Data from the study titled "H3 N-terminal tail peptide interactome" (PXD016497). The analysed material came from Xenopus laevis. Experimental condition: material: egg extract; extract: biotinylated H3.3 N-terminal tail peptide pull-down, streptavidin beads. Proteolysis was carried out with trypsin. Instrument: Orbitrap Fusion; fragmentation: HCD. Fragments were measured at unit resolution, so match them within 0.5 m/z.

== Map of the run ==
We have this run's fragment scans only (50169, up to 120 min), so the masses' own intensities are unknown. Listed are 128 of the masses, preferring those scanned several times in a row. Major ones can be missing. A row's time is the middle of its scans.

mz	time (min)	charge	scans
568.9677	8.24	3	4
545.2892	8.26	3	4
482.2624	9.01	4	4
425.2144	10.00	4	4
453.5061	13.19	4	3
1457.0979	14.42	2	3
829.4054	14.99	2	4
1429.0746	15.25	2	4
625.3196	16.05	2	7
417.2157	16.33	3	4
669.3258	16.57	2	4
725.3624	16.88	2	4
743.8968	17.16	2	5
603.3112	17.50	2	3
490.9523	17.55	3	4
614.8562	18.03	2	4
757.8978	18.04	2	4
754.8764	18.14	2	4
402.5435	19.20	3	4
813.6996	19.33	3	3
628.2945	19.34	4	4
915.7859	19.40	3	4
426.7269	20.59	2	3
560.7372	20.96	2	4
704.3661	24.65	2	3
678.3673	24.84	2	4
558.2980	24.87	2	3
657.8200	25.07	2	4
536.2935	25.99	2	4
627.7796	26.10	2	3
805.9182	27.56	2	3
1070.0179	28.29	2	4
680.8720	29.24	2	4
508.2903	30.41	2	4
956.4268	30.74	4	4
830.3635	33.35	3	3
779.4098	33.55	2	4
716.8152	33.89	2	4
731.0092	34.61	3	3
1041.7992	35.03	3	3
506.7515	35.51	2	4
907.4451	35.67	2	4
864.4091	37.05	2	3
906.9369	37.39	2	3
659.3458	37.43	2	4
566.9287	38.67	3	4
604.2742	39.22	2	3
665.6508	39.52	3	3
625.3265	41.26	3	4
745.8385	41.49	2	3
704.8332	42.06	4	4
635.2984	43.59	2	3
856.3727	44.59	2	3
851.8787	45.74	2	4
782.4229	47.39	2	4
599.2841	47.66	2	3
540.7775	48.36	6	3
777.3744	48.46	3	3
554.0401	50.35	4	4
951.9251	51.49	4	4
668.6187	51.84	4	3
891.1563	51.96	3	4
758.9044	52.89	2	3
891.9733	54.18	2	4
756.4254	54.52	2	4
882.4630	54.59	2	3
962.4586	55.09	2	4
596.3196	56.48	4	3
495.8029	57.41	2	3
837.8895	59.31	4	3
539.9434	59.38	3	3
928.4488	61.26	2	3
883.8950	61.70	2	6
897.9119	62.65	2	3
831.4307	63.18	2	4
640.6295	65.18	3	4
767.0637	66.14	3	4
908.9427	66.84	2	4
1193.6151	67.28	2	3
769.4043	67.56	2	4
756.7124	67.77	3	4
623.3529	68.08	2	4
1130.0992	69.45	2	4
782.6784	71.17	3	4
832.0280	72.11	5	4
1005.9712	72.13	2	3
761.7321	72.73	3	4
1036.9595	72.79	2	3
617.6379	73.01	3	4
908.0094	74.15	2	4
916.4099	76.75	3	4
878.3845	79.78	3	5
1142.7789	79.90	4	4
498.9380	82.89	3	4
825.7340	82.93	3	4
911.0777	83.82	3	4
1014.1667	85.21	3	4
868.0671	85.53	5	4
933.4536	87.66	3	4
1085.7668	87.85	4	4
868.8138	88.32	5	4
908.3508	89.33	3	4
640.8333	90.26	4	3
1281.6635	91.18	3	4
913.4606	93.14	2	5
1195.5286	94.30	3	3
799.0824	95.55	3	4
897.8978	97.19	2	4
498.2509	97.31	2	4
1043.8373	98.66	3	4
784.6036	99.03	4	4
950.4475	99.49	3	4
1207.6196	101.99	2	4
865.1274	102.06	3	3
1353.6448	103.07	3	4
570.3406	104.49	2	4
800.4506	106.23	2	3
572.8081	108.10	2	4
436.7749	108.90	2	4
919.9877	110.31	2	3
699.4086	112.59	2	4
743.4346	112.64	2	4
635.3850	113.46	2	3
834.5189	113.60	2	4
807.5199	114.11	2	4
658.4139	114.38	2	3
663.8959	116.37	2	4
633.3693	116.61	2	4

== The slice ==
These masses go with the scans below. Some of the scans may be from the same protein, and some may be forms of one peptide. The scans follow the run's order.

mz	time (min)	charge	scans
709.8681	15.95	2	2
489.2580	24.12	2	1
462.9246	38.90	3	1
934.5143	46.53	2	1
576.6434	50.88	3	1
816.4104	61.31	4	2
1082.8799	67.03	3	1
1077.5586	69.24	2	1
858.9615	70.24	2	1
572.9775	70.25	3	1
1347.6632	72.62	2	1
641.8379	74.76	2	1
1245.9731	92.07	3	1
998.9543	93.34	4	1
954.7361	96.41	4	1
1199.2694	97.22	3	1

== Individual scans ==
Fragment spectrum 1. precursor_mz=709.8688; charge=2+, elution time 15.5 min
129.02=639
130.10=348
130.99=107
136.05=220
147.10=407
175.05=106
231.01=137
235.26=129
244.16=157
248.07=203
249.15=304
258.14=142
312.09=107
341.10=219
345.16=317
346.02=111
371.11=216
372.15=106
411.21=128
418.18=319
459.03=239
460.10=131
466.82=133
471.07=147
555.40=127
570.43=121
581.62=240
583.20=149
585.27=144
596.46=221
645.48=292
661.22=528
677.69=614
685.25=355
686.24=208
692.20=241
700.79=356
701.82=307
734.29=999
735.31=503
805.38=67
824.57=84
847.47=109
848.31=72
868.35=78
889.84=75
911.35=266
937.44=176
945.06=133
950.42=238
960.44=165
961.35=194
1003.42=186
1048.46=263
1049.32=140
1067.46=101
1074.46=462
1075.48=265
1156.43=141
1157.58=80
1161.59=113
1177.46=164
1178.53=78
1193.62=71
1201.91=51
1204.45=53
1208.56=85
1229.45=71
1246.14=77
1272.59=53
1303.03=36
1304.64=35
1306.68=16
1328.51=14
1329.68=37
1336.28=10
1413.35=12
Marked peaks: no ion series assigned
Sequence: none found

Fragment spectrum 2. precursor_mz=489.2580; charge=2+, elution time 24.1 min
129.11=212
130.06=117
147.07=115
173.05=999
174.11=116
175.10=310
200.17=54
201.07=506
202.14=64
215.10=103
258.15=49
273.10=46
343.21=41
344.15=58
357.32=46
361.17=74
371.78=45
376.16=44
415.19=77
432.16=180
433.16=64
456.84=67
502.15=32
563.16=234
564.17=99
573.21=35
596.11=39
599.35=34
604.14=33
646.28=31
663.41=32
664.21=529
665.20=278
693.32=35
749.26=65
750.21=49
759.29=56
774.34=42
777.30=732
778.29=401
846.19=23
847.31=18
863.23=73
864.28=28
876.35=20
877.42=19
Marked peaks: 175.10 y1; 361.17 y3; 432.16 y4; 563.16 y5; 664.21 y6; 777.30 y7; 876.35 y8; 201.07 b2; 415.19 b4; 343.21 y3-H2O; 344.15 y3-NH3; 646.28 y6-H2O; 759.29 y7-H2O; 599.35 b6-H2O; 173.05 a2; 433.16 y4 13C; 564.17 y5 13C; 665.20 y6 13C; 778.29 y7 13C
Sequence: TVITMAADR
Probability correct: 99%

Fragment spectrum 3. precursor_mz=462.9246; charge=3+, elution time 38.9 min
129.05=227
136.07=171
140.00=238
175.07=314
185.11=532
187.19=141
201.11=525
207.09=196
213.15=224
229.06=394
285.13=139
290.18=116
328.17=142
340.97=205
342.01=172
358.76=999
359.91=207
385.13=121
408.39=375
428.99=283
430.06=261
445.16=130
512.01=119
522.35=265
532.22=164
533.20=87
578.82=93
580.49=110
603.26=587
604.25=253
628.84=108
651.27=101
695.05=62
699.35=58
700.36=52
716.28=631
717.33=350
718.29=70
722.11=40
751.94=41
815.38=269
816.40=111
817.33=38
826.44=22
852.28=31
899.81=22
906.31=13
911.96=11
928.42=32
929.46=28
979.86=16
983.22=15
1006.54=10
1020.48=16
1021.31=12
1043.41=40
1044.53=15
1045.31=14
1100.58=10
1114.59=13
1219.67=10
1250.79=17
Marked peaks: 175.07 y1; 290.18 y2; 532.22 y4; 603.26 y5; 716.28 y6; 358.76 y6(2+); 815.38 y7; 408.39 y7(2+); 928.42 y8; 1043.41 y9; 522.35 y9(2+); 578.82 y10(2+); 699.35 y6-NH3; 604.25 y5 13C; 717.33 y6 13C; 816.40 y7 13C; 1044.53 y9 13C
Sequence: ETLDIVLANKDR
Probability correct: 50%
Also possible: ETLDLVLANKDR 50%
The I/L forms fit the peaks equally well.

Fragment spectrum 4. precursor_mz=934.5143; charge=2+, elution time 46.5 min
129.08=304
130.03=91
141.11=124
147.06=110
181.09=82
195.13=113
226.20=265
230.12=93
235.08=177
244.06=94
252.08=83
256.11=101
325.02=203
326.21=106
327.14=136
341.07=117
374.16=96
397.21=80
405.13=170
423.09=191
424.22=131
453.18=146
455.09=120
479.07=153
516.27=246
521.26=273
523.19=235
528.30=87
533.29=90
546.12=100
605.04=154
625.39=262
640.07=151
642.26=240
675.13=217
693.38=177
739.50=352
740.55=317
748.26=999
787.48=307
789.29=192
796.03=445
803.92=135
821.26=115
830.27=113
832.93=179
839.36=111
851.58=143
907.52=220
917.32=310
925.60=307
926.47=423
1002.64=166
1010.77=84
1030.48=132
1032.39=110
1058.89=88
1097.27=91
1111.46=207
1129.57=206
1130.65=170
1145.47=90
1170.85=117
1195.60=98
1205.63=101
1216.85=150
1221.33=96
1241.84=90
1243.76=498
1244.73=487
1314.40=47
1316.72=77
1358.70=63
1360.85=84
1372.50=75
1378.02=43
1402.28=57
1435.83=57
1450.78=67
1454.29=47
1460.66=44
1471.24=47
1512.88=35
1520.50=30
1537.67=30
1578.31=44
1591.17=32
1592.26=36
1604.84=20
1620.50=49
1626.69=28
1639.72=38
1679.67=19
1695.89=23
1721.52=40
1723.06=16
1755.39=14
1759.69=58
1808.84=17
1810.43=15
Marked peaks: 147.06 y1; 528.30 y4; 625.39 y5; 256.11 b2; 642.26 b6; 789.29 b7; 917.32 b8; 1030.48 b9; 1129.57 b10; 1243.76 b11; 796.03 b14(2+); 374.16 y3-NH3; 1111.46 b10-H2O; 1460.66 b13-NH3; 129.08 a1; 341.07 a3; 739.50 y6 or b13(2+); 925.60 p-H2O(2+); 926.47 p-NH3(2+); 1130.65 b10 13C; 1244.73 b11 13C
Sequence: RVLSGEFQIVNPHLMK
Probability correct: 99%

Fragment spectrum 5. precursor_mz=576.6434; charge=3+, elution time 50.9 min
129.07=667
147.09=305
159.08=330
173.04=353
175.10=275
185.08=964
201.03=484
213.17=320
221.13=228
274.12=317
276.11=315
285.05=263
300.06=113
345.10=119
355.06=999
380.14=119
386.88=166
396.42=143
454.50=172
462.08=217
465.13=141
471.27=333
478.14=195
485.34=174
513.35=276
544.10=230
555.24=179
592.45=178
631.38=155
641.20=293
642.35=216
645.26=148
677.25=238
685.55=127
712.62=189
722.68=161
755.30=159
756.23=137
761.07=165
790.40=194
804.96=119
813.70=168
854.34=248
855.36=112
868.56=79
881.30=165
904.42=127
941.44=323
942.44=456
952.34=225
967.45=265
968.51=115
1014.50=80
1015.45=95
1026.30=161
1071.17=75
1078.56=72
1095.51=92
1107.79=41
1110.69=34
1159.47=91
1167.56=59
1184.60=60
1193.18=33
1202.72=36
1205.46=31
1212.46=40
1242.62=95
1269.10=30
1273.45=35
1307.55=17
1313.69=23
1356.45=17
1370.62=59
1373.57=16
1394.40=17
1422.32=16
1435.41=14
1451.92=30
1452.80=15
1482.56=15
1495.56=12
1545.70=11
Marked peaks: 147.09 y1; 544.10 y4; 641.20 y5; 755.30 y6; 854.34 y7; 967.45 y8; 1095.51 y9; 1242.62 y10; 213.17 b2; 300.06 b3; 1184.60 b11; 129.07 y1-H2O; 276.11 y2-H2O; 1078.56 y9-NH3; 677.25 y11-H2O(2+); 478.14 b9-H2O(2+); 1167.56 b11-NH3; 185.08 a2; 855.36 y7 13C; 968.51 y8 13C
Sequence: VLSGEFQIVNPHLM(ox)K
Probability correct: 99%

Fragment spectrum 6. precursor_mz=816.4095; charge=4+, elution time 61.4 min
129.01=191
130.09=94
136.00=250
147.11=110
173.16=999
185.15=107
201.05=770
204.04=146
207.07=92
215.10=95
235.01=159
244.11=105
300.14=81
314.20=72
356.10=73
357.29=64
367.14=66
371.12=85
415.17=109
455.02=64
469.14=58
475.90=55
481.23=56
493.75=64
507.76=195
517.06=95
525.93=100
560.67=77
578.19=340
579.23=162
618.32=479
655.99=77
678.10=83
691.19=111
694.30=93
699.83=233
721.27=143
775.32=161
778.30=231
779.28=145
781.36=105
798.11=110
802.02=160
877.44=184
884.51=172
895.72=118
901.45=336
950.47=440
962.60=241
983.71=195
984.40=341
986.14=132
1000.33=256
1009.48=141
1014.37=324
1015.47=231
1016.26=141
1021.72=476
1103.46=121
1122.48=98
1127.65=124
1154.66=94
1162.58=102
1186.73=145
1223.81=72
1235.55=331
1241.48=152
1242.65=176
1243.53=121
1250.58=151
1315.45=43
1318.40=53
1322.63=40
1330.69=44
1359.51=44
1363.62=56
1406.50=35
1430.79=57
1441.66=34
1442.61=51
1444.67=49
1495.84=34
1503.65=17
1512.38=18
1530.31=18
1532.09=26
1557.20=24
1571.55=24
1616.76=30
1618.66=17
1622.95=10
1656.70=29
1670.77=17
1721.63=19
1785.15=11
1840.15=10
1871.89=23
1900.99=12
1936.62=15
Marked peaks: 147.11 y1; 204.04 y2; 367.14 y3; 481.23 y4; 578.19 y5; 778.30 y7; 877.44 y8; 1014.37 y9; 1127.65 y10; 1241.48 y11; 1441.66 y13; 1656.70 y15; 950.47 y17(2+); 1315.45 y24(2+); 901.45 y25(3+); 983.71 y27(3+); 1021.72 y28(3+); 201.05 b2; 314.20 b3; 415.17 b4; 1103.46 b11; 1250.58 b12; 1363.62 b13; 129.01 y1-H2O; 173.16 a2; 507.76 y9(2+) or b10-H2O(2+); 136.00 immonium Y; 579.23 y5 13C; 779.28 y7 13C
Sequence: TVITM(ox)AADRGAFIDQSQSLNIHVAEPNYGK
Probability correct: 99%

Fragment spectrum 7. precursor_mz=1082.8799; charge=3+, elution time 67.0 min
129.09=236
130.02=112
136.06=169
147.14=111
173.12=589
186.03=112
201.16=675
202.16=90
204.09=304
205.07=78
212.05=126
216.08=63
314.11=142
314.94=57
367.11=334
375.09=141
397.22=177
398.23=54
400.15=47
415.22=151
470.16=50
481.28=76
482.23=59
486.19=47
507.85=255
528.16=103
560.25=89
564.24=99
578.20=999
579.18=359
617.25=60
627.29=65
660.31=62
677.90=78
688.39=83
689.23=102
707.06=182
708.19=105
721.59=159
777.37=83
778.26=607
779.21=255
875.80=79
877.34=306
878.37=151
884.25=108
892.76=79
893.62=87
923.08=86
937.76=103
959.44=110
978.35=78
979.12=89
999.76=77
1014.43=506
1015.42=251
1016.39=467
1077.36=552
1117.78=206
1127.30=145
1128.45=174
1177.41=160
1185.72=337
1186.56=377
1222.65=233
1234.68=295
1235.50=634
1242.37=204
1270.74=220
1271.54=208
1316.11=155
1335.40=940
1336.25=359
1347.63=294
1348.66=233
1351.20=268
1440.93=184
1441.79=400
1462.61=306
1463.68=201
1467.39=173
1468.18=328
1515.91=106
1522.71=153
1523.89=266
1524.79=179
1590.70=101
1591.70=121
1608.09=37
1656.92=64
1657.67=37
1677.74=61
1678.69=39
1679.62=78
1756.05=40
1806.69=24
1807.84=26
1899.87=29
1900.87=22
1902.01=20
Relative to scan 6, this peptide measures about 15.99 Da lighter. The peaks in common include that scan's y3, y4, y5, y7, y8, y9, y13 and y15. Shifted by that mass: that scan's b12 to 1234.68, b13 to 1347.63.
Marked peaks: 147.14 y1; 204.09 y2; 367.11 y3; 481.28 y4; 578.20 y5; 778.26 y7; 877.34 y8; 1014.43 y9; 507.85 y9(2+); 564.24 y10(2+); 677.90 y12(2+); 1441.79 y13; 721.59 y13(2+); 1656.92 y15; 892.76 y16(2+); 1899.87 y17; 1222.65 y22(2+); 1316.11 y24(2+); 1351.20 y25(2+); 1467.39 y27(2+); 1523.89 y28(2+); 201.16 b2; 314.11 b3; 415.22 b4; 617.25 b6; 688.39 b7; 959.44 b9; 1234.68 b12; 1347.63 b13; 1462.61 b14; 1590.70 b15; 1677.74 b16; 1185.72 b22(2+); 1235.50 b23(2+); 1270.74 b24(2+); 1335.40 b25(2+); 923.08 b26(3+); 1440.93 b27(2+); 1522.71 b28(2+); 129.09 y1-H2O; 186.03 y2-H2O; 560.25 y5-H2O; 689.23 y6-H2O; 397.22 b4-H2O; 528.16 b5-H2O; 173.12 a2; 660.31 a7; 1016.39 b10 or y28(3+); 136.06 immonium Y; 398.23 b4-H2O 13C; 579.18 y5 13C; 779.21 y7 13C; 878.37 y8 13C; 1015.42 y9 13C; 1348.66 b13 13C; 1463.68 b14 13C; 1591.70 b15 13C; 1678.69 b16 13C; 1900.87 y17 13C
Sequence: TVITMAADRGAFIDQSQSLNIHVAEPNYGK
Probability correct: 99%

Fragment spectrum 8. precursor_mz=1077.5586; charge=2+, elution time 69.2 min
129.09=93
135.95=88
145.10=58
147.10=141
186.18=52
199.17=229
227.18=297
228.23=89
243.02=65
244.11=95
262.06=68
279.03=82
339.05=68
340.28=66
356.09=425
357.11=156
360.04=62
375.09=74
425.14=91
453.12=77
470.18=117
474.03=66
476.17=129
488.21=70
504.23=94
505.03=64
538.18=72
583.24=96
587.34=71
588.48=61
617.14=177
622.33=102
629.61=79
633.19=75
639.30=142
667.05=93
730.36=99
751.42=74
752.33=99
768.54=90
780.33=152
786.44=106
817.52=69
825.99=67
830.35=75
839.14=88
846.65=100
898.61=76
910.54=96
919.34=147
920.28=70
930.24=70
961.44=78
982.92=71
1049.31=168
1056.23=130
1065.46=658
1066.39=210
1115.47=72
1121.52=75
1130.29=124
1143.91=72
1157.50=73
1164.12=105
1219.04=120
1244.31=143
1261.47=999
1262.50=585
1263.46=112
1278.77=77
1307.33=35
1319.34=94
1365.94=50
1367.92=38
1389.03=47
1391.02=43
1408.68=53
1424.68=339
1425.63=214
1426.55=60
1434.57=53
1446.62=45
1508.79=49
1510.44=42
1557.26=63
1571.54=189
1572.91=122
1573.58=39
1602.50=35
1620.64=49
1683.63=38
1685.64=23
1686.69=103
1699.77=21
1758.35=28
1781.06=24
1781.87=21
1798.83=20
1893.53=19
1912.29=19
Marked peaks: 147.10 y1; 476.17 y4; 639.30 y5; 768.54 y6; 839.14 y7; 1065.46 y9; 1261.47 y11; 1424.68 y12; 1571.54 y13; 786.44 y13(2+); 1685.64 y14; 1798.83 y15; 227.18 b2; 356.09 b3; 583.24 b5; 730.36 b6; 129.09 y1-H2O; 751.42 y6-NH3; 199.17 a2; 622.33 y5-NH3 or y11-H2O(2+); 135.95 immonium Y; 1066.39 y9 13C; 1262.50 y11 13C; 1425.63 y12 13C
Sequence: IIEINFYPVPEAEYSNKK
Probability correct: 99%

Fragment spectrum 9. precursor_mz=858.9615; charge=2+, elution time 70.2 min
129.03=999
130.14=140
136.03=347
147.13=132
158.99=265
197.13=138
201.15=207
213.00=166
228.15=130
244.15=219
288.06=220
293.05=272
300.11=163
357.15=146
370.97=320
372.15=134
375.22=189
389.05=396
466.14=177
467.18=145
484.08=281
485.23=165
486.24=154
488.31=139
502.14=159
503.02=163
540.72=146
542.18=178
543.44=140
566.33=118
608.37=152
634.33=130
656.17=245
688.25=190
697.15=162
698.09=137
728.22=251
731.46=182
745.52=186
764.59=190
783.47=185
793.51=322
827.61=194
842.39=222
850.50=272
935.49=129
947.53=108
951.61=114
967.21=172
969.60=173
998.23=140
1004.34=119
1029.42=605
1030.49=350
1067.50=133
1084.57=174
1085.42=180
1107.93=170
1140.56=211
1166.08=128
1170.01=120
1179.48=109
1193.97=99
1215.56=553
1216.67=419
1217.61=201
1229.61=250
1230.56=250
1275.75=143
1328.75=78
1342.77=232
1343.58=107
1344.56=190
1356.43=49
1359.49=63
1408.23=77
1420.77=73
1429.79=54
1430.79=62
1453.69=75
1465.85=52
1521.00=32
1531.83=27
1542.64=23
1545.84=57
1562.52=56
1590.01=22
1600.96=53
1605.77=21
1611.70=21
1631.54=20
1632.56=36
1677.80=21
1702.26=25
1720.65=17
Marked peaks: 375.22 y3; 488.31 y4; 731.46 y6; 1029.42 y9; 1215.56 y10; 608.37 y10(2+); 1328.75 y11; 1429.79 y12; 288.06 b3; 389.05 b4; 502.14 b5; 688.25 b6; 1229.61 b11; 1342.77 b12; 793.51 b14(2+); 357.15 y3-H2O; 842.39 y7-NH3; 1611.70 y14-H2O; 370.97 b4-H2O; 484.08 b5-H2O; 1453.69 b13-NH3; 1030.49 y9 13C; 1216.67 y10 13C; 1343.58 b12 13C
Sequence: SAETLWGIQKDLKDL
Probability correct: 99%

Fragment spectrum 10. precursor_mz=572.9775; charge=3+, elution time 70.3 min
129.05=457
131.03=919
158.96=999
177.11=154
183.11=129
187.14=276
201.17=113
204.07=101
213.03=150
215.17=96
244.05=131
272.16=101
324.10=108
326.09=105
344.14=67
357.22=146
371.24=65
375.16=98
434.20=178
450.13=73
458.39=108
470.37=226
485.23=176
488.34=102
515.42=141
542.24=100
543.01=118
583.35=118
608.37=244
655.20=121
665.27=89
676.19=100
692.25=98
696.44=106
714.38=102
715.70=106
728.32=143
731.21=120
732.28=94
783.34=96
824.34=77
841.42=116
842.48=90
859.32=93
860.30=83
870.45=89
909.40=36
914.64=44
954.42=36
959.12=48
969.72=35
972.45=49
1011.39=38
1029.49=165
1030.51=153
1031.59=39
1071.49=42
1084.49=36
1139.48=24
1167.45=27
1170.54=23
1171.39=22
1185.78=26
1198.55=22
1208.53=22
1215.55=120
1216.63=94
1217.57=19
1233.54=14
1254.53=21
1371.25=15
Same neutral mass as scan 9, at another charge and at about the same time. Shared peaks include scan 9's y3, y4, y6, y9, y10 and y10(2+).
Marked peaks: 375.16 y3; 488.34 y4; 731.21 y6; 859.32 y7; 972.45 y8; 1029.49 y9; 515.42 y9(2+); 1215.55 y10; 608.37 y10(2+); 665.27 y11(2+); 715.70 y12(2+); 714.38 y6-NH3; 954.42 y8-H2O; 1011.39 y9-H2O; 1198.55 y10-NH3; 371.24 b4-H2O; 131.03 a2; 1216.63 y10 13C
Sequence: SAETLWGIQKDLKDL
Probability correct: 99%

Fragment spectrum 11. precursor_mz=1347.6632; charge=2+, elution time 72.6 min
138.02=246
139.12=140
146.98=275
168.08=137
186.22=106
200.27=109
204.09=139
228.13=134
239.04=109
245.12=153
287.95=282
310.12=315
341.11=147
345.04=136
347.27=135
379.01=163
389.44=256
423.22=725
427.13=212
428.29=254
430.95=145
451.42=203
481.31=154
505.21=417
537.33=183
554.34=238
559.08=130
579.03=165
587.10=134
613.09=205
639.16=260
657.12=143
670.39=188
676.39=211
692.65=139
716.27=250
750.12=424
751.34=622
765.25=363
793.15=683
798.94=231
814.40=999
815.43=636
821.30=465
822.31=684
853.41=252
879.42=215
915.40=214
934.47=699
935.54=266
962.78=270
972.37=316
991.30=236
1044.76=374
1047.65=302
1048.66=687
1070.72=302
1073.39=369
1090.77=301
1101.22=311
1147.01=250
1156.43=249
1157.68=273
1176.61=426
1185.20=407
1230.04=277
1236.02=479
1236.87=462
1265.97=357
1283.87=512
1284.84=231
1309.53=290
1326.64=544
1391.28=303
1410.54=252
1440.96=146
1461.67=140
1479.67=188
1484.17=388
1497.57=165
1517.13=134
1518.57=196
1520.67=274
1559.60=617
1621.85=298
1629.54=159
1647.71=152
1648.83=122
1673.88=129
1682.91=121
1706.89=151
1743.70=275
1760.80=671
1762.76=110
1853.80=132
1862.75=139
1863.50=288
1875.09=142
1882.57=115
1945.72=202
Marked peaks: 146.98 y1; 310.12 y2; 423.22 y3; 554.34 y4; 814.40 y6; 915.40 y7; 972.37 y8; 1073.39 y9; 716.27 y12(2+); 1518.57 y13; 1647.71 y14; 1760.80 y15; 427.13 b4; 821.30 b7; 934.47 b8; 1047.65 b9; 1176.61 b10; 1621.85 b14; 537.33 y4-NH3; 1762.76 b16-NH3; 815.43 y6 13C; 935.54 b8 13C; 1648.83 y14 13C
Sequence: AQQVWHAIIESQTETGTPYMLYK
Probability correct: 99%

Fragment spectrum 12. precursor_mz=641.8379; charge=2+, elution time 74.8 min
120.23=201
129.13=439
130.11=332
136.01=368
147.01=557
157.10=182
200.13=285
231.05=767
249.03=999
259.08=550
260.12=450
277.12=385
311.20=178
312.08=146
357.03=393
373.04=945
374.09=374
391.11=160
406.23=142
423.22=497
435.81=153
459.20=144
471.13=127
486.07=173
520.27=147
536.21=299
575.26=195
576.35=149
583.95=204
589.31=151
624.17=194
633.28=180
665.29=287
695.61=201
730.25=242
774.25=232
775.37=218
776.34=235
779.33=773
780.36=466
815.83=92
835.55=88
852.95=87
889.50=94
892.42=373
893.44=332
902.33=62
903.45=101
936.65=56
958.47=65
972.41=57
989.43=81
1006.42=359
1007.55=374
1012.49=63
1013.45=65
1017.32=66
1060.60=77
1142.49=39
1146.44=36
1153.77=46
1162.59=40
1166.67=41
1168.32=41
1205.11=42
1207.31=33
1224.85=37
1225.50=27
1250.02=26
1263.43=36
Marked peaks: 147.01 y1; 260.12 y2; 423.22 y3; 536.21 y4; 665.29 y5; 779.33 y6; 892.42 y7; 1006.42 y8; 277.12 b2; 391.11 b3; 406.23 y3-NH3; 989.43 y8-NH3; 259.08 b2-H2O; 373.04 b3-H2O; 486.07 b4-H2O; 730.25 b6-NH3; 249.03 a2; 136.01 immonium Y; 780.36 y6 13C
Sequence: EFNLNELYLK
Probability correct: 99%

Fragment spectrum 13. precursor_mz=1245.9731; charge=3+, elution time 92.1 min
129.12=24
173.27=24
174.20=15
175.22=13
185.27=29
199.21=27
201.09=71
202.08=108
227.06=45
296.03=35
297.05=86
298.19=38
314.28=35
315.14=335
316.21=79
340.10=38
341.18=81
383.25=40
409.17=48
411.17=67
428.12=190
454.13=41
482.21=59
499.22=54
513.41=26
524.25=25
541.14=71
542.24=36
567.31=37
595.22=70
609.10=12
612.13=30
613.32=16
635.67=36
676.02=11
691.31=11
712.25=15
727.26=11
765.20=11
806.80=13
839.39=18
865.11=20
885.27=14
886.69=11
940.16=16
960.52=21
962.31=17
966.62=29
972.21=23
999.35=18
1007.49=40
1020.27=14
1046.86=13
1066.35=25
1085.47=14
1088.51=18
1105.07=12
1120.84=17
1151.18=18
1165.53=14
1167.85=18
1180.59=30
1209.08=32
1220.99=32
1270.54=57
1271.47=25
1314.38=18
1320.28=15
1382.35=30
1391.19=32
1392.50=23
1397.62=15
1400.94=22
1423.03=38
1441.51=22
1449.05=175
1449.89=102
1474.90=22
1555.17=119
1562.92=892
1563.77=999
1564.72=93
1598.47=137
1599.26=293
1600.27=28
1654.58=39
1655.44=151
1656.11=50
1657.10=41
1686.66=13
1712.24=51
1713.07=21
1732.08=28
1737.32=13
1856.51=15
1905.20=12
Marked peaks: 635.67 y10(2+); 865.11 y14(2+); 1007.49 y17(2+); 1562.92 y28(2+); 1598.47 y29(2+); 202.08 b2; 315.14 b3; 428.12 b4; 541.14 b5; 612.13 b6; 1391.19 y25-H2O(2+); 297.05 b3-H2O; 411.17 b4-NH3; 524.25 b5-NH3; 1449.05 y26(2+) or b28-H2O(2+)
Sequence: NSLLLAPMPTASTAQILGNNESIEPYTSNIYTRR
Probability correct: 90%

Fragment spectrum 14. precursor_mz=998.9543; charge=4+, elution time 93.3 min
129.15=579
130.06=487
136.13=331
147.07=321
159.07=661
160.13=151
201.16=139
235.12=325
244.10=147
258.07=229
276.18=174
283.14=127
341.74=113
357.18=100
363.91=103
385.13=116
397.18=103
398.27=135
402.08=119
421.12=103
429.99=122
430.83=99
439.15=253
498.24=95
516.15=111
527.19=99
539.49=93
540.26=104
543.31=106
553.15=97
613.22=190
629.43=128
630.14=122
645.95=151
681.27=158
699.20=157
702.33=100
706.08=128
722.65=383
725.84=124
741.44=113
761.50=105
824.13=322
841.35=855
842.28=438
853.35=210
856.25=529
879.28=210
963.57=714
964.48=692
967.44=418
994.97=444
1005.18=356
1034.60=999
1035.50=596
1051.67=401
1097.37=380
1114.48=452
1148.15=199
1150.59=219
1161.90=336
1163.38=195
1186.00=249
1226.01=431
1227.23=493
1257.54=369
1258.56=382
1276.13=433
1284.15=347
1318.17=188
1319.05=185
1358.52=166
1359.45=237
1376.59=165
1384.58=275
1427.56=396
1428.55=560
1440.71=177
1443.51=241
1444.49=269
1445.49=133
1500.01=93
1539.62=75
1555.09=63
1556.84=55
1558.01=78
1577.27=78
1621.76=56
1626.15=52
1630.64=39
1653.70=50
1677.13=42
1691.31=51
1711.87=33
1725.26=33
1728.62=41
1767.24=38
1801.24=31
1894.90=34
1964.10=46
Marked peaks: 147.07 y1; 276.18 y2; 439.15 y3; 681.27 y5; 543.31 y8(2+); 1257.54 y10; 629.43 y10(2+); 1443.51 y11; 1034.60 y17(2+); 761.50 y19(3+); 1258.56 y21(2+); 1051.67 y26(3+); 385.13 b3; 613.22 b5; 363.91 b6(2+); 841.35 b7; 1114.48 b9; 1711.87 b14; 856.25 b14(2+); 963.57 b16(2+); 1161.90 b20(2+); 1226.01 b21(2+); 1148.15 b29(3+); 258.07 y2-H2O; 1653.70 y13-H2O; 1556.84 b13-H2O; 1359.45 b23-H2O(2+); 357.18 a3; 421.12 b7(2+) or y3-H2O; 1097.37 b19(2+) or b9-NH3; 136.13 immonium Y; 159.07 immonium W; 842.28 b7 13C; 1444.49 y11 13C
Sequence: RVENNLDWSLM(ox)CPHE(-h2o)CPGLEEVWGDKFEELYEK
Probability correct: 60%
Also possible: RVENNLDWSLMCPH(ox)E(-h2o)CPGLEEVWGDKFEELYEK 10%; RVENNLDWSLMCP(ox)HE(-h2o)CPGLEEVWGDKFEELYEK 10%
The fragments leave the site open.

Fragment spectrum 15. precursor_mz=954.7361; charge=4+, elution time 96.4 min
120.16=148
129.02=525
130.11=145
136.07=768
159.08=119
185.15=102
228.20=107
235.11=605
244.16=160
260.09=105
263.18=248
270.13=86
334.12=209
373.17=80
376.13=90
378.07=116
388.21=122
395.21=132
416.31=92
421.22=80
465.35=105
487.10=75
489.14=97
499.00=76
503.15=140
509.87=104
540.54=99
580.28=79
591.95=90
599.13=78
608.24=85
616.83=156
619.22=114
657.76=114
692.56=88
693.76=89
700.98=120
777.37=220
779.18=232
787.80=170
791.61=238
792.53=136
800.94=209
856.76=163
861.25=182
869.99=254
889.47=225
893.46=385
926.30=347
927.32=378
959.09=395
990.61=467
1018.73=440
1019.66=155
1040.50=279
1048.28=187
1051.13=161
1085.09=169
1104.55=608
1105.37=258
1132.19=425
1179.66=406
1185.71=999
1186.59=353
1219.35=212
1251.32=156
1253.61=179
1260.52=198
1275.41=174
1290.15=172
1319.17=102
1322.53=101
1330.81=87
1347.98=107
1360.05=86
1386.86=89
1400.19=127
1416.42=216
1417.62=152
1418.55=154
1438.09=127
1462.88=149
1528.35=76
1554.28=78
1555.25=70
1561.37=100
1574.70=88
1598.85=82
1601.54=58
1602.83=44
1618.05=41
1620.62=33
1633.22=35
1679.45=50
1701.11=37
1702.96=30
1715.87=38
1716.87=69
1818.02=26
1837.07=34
Marked peaks: 388.21 y3; 503.15 y4; 1253.61 y10; 1837.07 y14; 1040.50 y16(2+); 1322.53 y21(2+); 1400.19 y23(2+); 1598.85 y26(2+); 1104.55 y28(3+); 1185.71 y30(3+); 263.18 b2; 378.07 b3; 509.87 b9(2+); 1574.70 b15; 580.28 b16(3+); 926.30 b17(2+); 990.61 b18(2+); 1132.19 b20(2+); 800.94 b21(3+); 893.46 b23(3+); 1462.88 b25(2+); 129.02 y1-H2O; 1818.02 y31-H2O(2+); 489.14 b4-NH3; 1330.81 b23-H2O(2+); 235.11 a2; 1018.73 b9 or b26(3+); 120.16 immonium F; 136.07 immonium Y; 159.08 immonium W
Sequence: YVDQGGNKRPGAFAIYLEPWHYDVFEFLDLKK
Probability correct: 98%

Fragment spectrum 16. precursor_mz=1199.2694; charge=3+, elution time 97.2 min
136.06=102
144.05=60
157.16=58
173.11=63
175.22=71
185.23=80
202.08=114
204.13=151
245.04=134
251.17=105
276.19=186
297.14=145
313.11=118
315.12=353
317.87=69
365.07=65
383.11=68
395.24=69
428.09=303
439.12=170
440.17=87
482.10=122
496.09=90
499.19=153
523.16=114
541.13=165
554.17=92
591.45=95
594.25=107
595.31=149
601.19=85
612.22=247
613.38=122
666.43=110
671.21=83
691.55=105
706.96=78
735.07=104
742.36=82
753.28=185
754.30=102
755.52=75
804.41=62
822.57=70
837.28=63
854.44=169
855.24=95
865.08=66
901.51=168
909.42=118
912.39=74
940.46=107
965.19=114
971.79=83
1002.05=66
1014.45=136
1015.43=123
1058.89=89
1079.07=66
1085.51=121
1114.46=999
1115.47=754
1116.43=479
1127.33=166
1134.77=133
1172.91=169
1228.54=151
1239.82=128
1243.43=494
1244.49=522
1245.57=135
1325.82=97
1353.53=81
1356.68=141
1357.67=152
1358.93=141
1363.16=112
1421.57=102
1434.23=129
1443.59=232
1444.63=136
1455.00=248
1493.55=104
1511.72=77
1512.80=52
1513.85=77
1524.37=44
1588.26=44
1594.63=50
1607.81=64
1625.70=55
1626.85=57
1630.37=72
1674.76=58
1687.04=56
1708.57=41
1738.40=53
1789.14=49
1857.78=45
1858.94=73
Relative to scan 13, the neutral mass is about 140.11 Da lighter. Recurring here: scan 13's b2, b3, b4, b5 and b6.
Marked peaks: 175.22 y1; 276.19 y2; 439.12 y3; 666.43 y5; 753.28 y6; 854.44 y7; 1114.46 y9; 1243.43 y10; 1356.68 y11; 1443.59 y12; 1857.78 y16; 202.08 b2; 315.12 b3; 428.09 b4; 541.13 b5; 612.22 b6; 1625.70 b16; 837.28 y7-NH3; 297.14 b3-H2O; 523.16 b5-H2O; 594.25 b6-H2O; 595.31 b6-NH3; 1607.81 b16-H2O; 804.41 b16-H2O(2+); 1513.85 b29-H2O(2+); 136.06 immonium Y; 613.38 b6 13C; 754.30 y6 13C; 1115.47 y9 13C; 1444.63 y12 13C; 1626.85 b16 13C
Sequence: NSLLLAPM(ox)PTASTAQILGNNESIEPYTSNIYTR
Probability correct: 99%

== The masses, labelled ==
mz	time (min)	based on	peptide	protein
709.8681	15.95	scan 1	unknown	-
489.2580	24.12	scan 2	TVITMAADR	rrm1.S
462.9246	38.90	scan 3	ETLDIVLANKDR (I or L uncertain)	rrm1.S
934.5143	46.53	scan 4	RVLSGEFQIVNPHLMK	rrm1.S
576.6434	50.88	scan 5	VLSGEFQIVNPHLM(ox)K	rrm1.S
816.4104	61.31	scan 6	TVITM(ox)AADRGAFIDQSQSLNIHVAEPNYGK	rrm1.S
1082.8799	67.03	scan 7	TVITMAADRGAFIDQSQSLNIHVAEPNYGK	rrm1.S
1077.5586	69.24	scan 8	IIEINFYPVPEAEYSNKK	rrm1.S
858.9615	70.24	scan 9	SAETLWGIQKDLKDL	ldhb
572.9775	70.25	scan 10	SAETLWGIQKDLKDL	ldhb
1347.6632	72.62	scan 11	AQQVWHAIIESQTETGTPYMLYK	a variant or close relative of rrm1.S
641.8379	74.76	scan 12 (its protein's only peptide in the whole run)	EFNLNELYLK	tmx2 (rests on one peptide)
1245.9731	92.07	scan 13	NSLLLAPMPTASTAQILGNNESIEPYTSNIYTRR	rrm1.S
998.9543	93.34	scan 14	RVENNLDWSLM(ox)CPHE(-h2o)CPGLEEVWGDKFEELYEK (uncertain)	rrm1.S, if the peptide is right
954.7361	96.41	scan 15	YVDQGGNKRPGAFAIYLEPWHYDVFEFLDLKK	rrm1.S
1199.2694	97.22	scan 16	NSLLLAPM(ox)PTASTAQILGNNESIEPYTSNIYTR	rrm1.S

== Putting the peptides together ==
- Scans 2, 3, 4, 5, 6, 7, 8, 11, 13, 15 and 16: 10 peptides of Ribonucleoside-diphosphate reductase (rrm1.S, A0A8J1MGU0) or of its close relatives. Scan 14 may belong here too.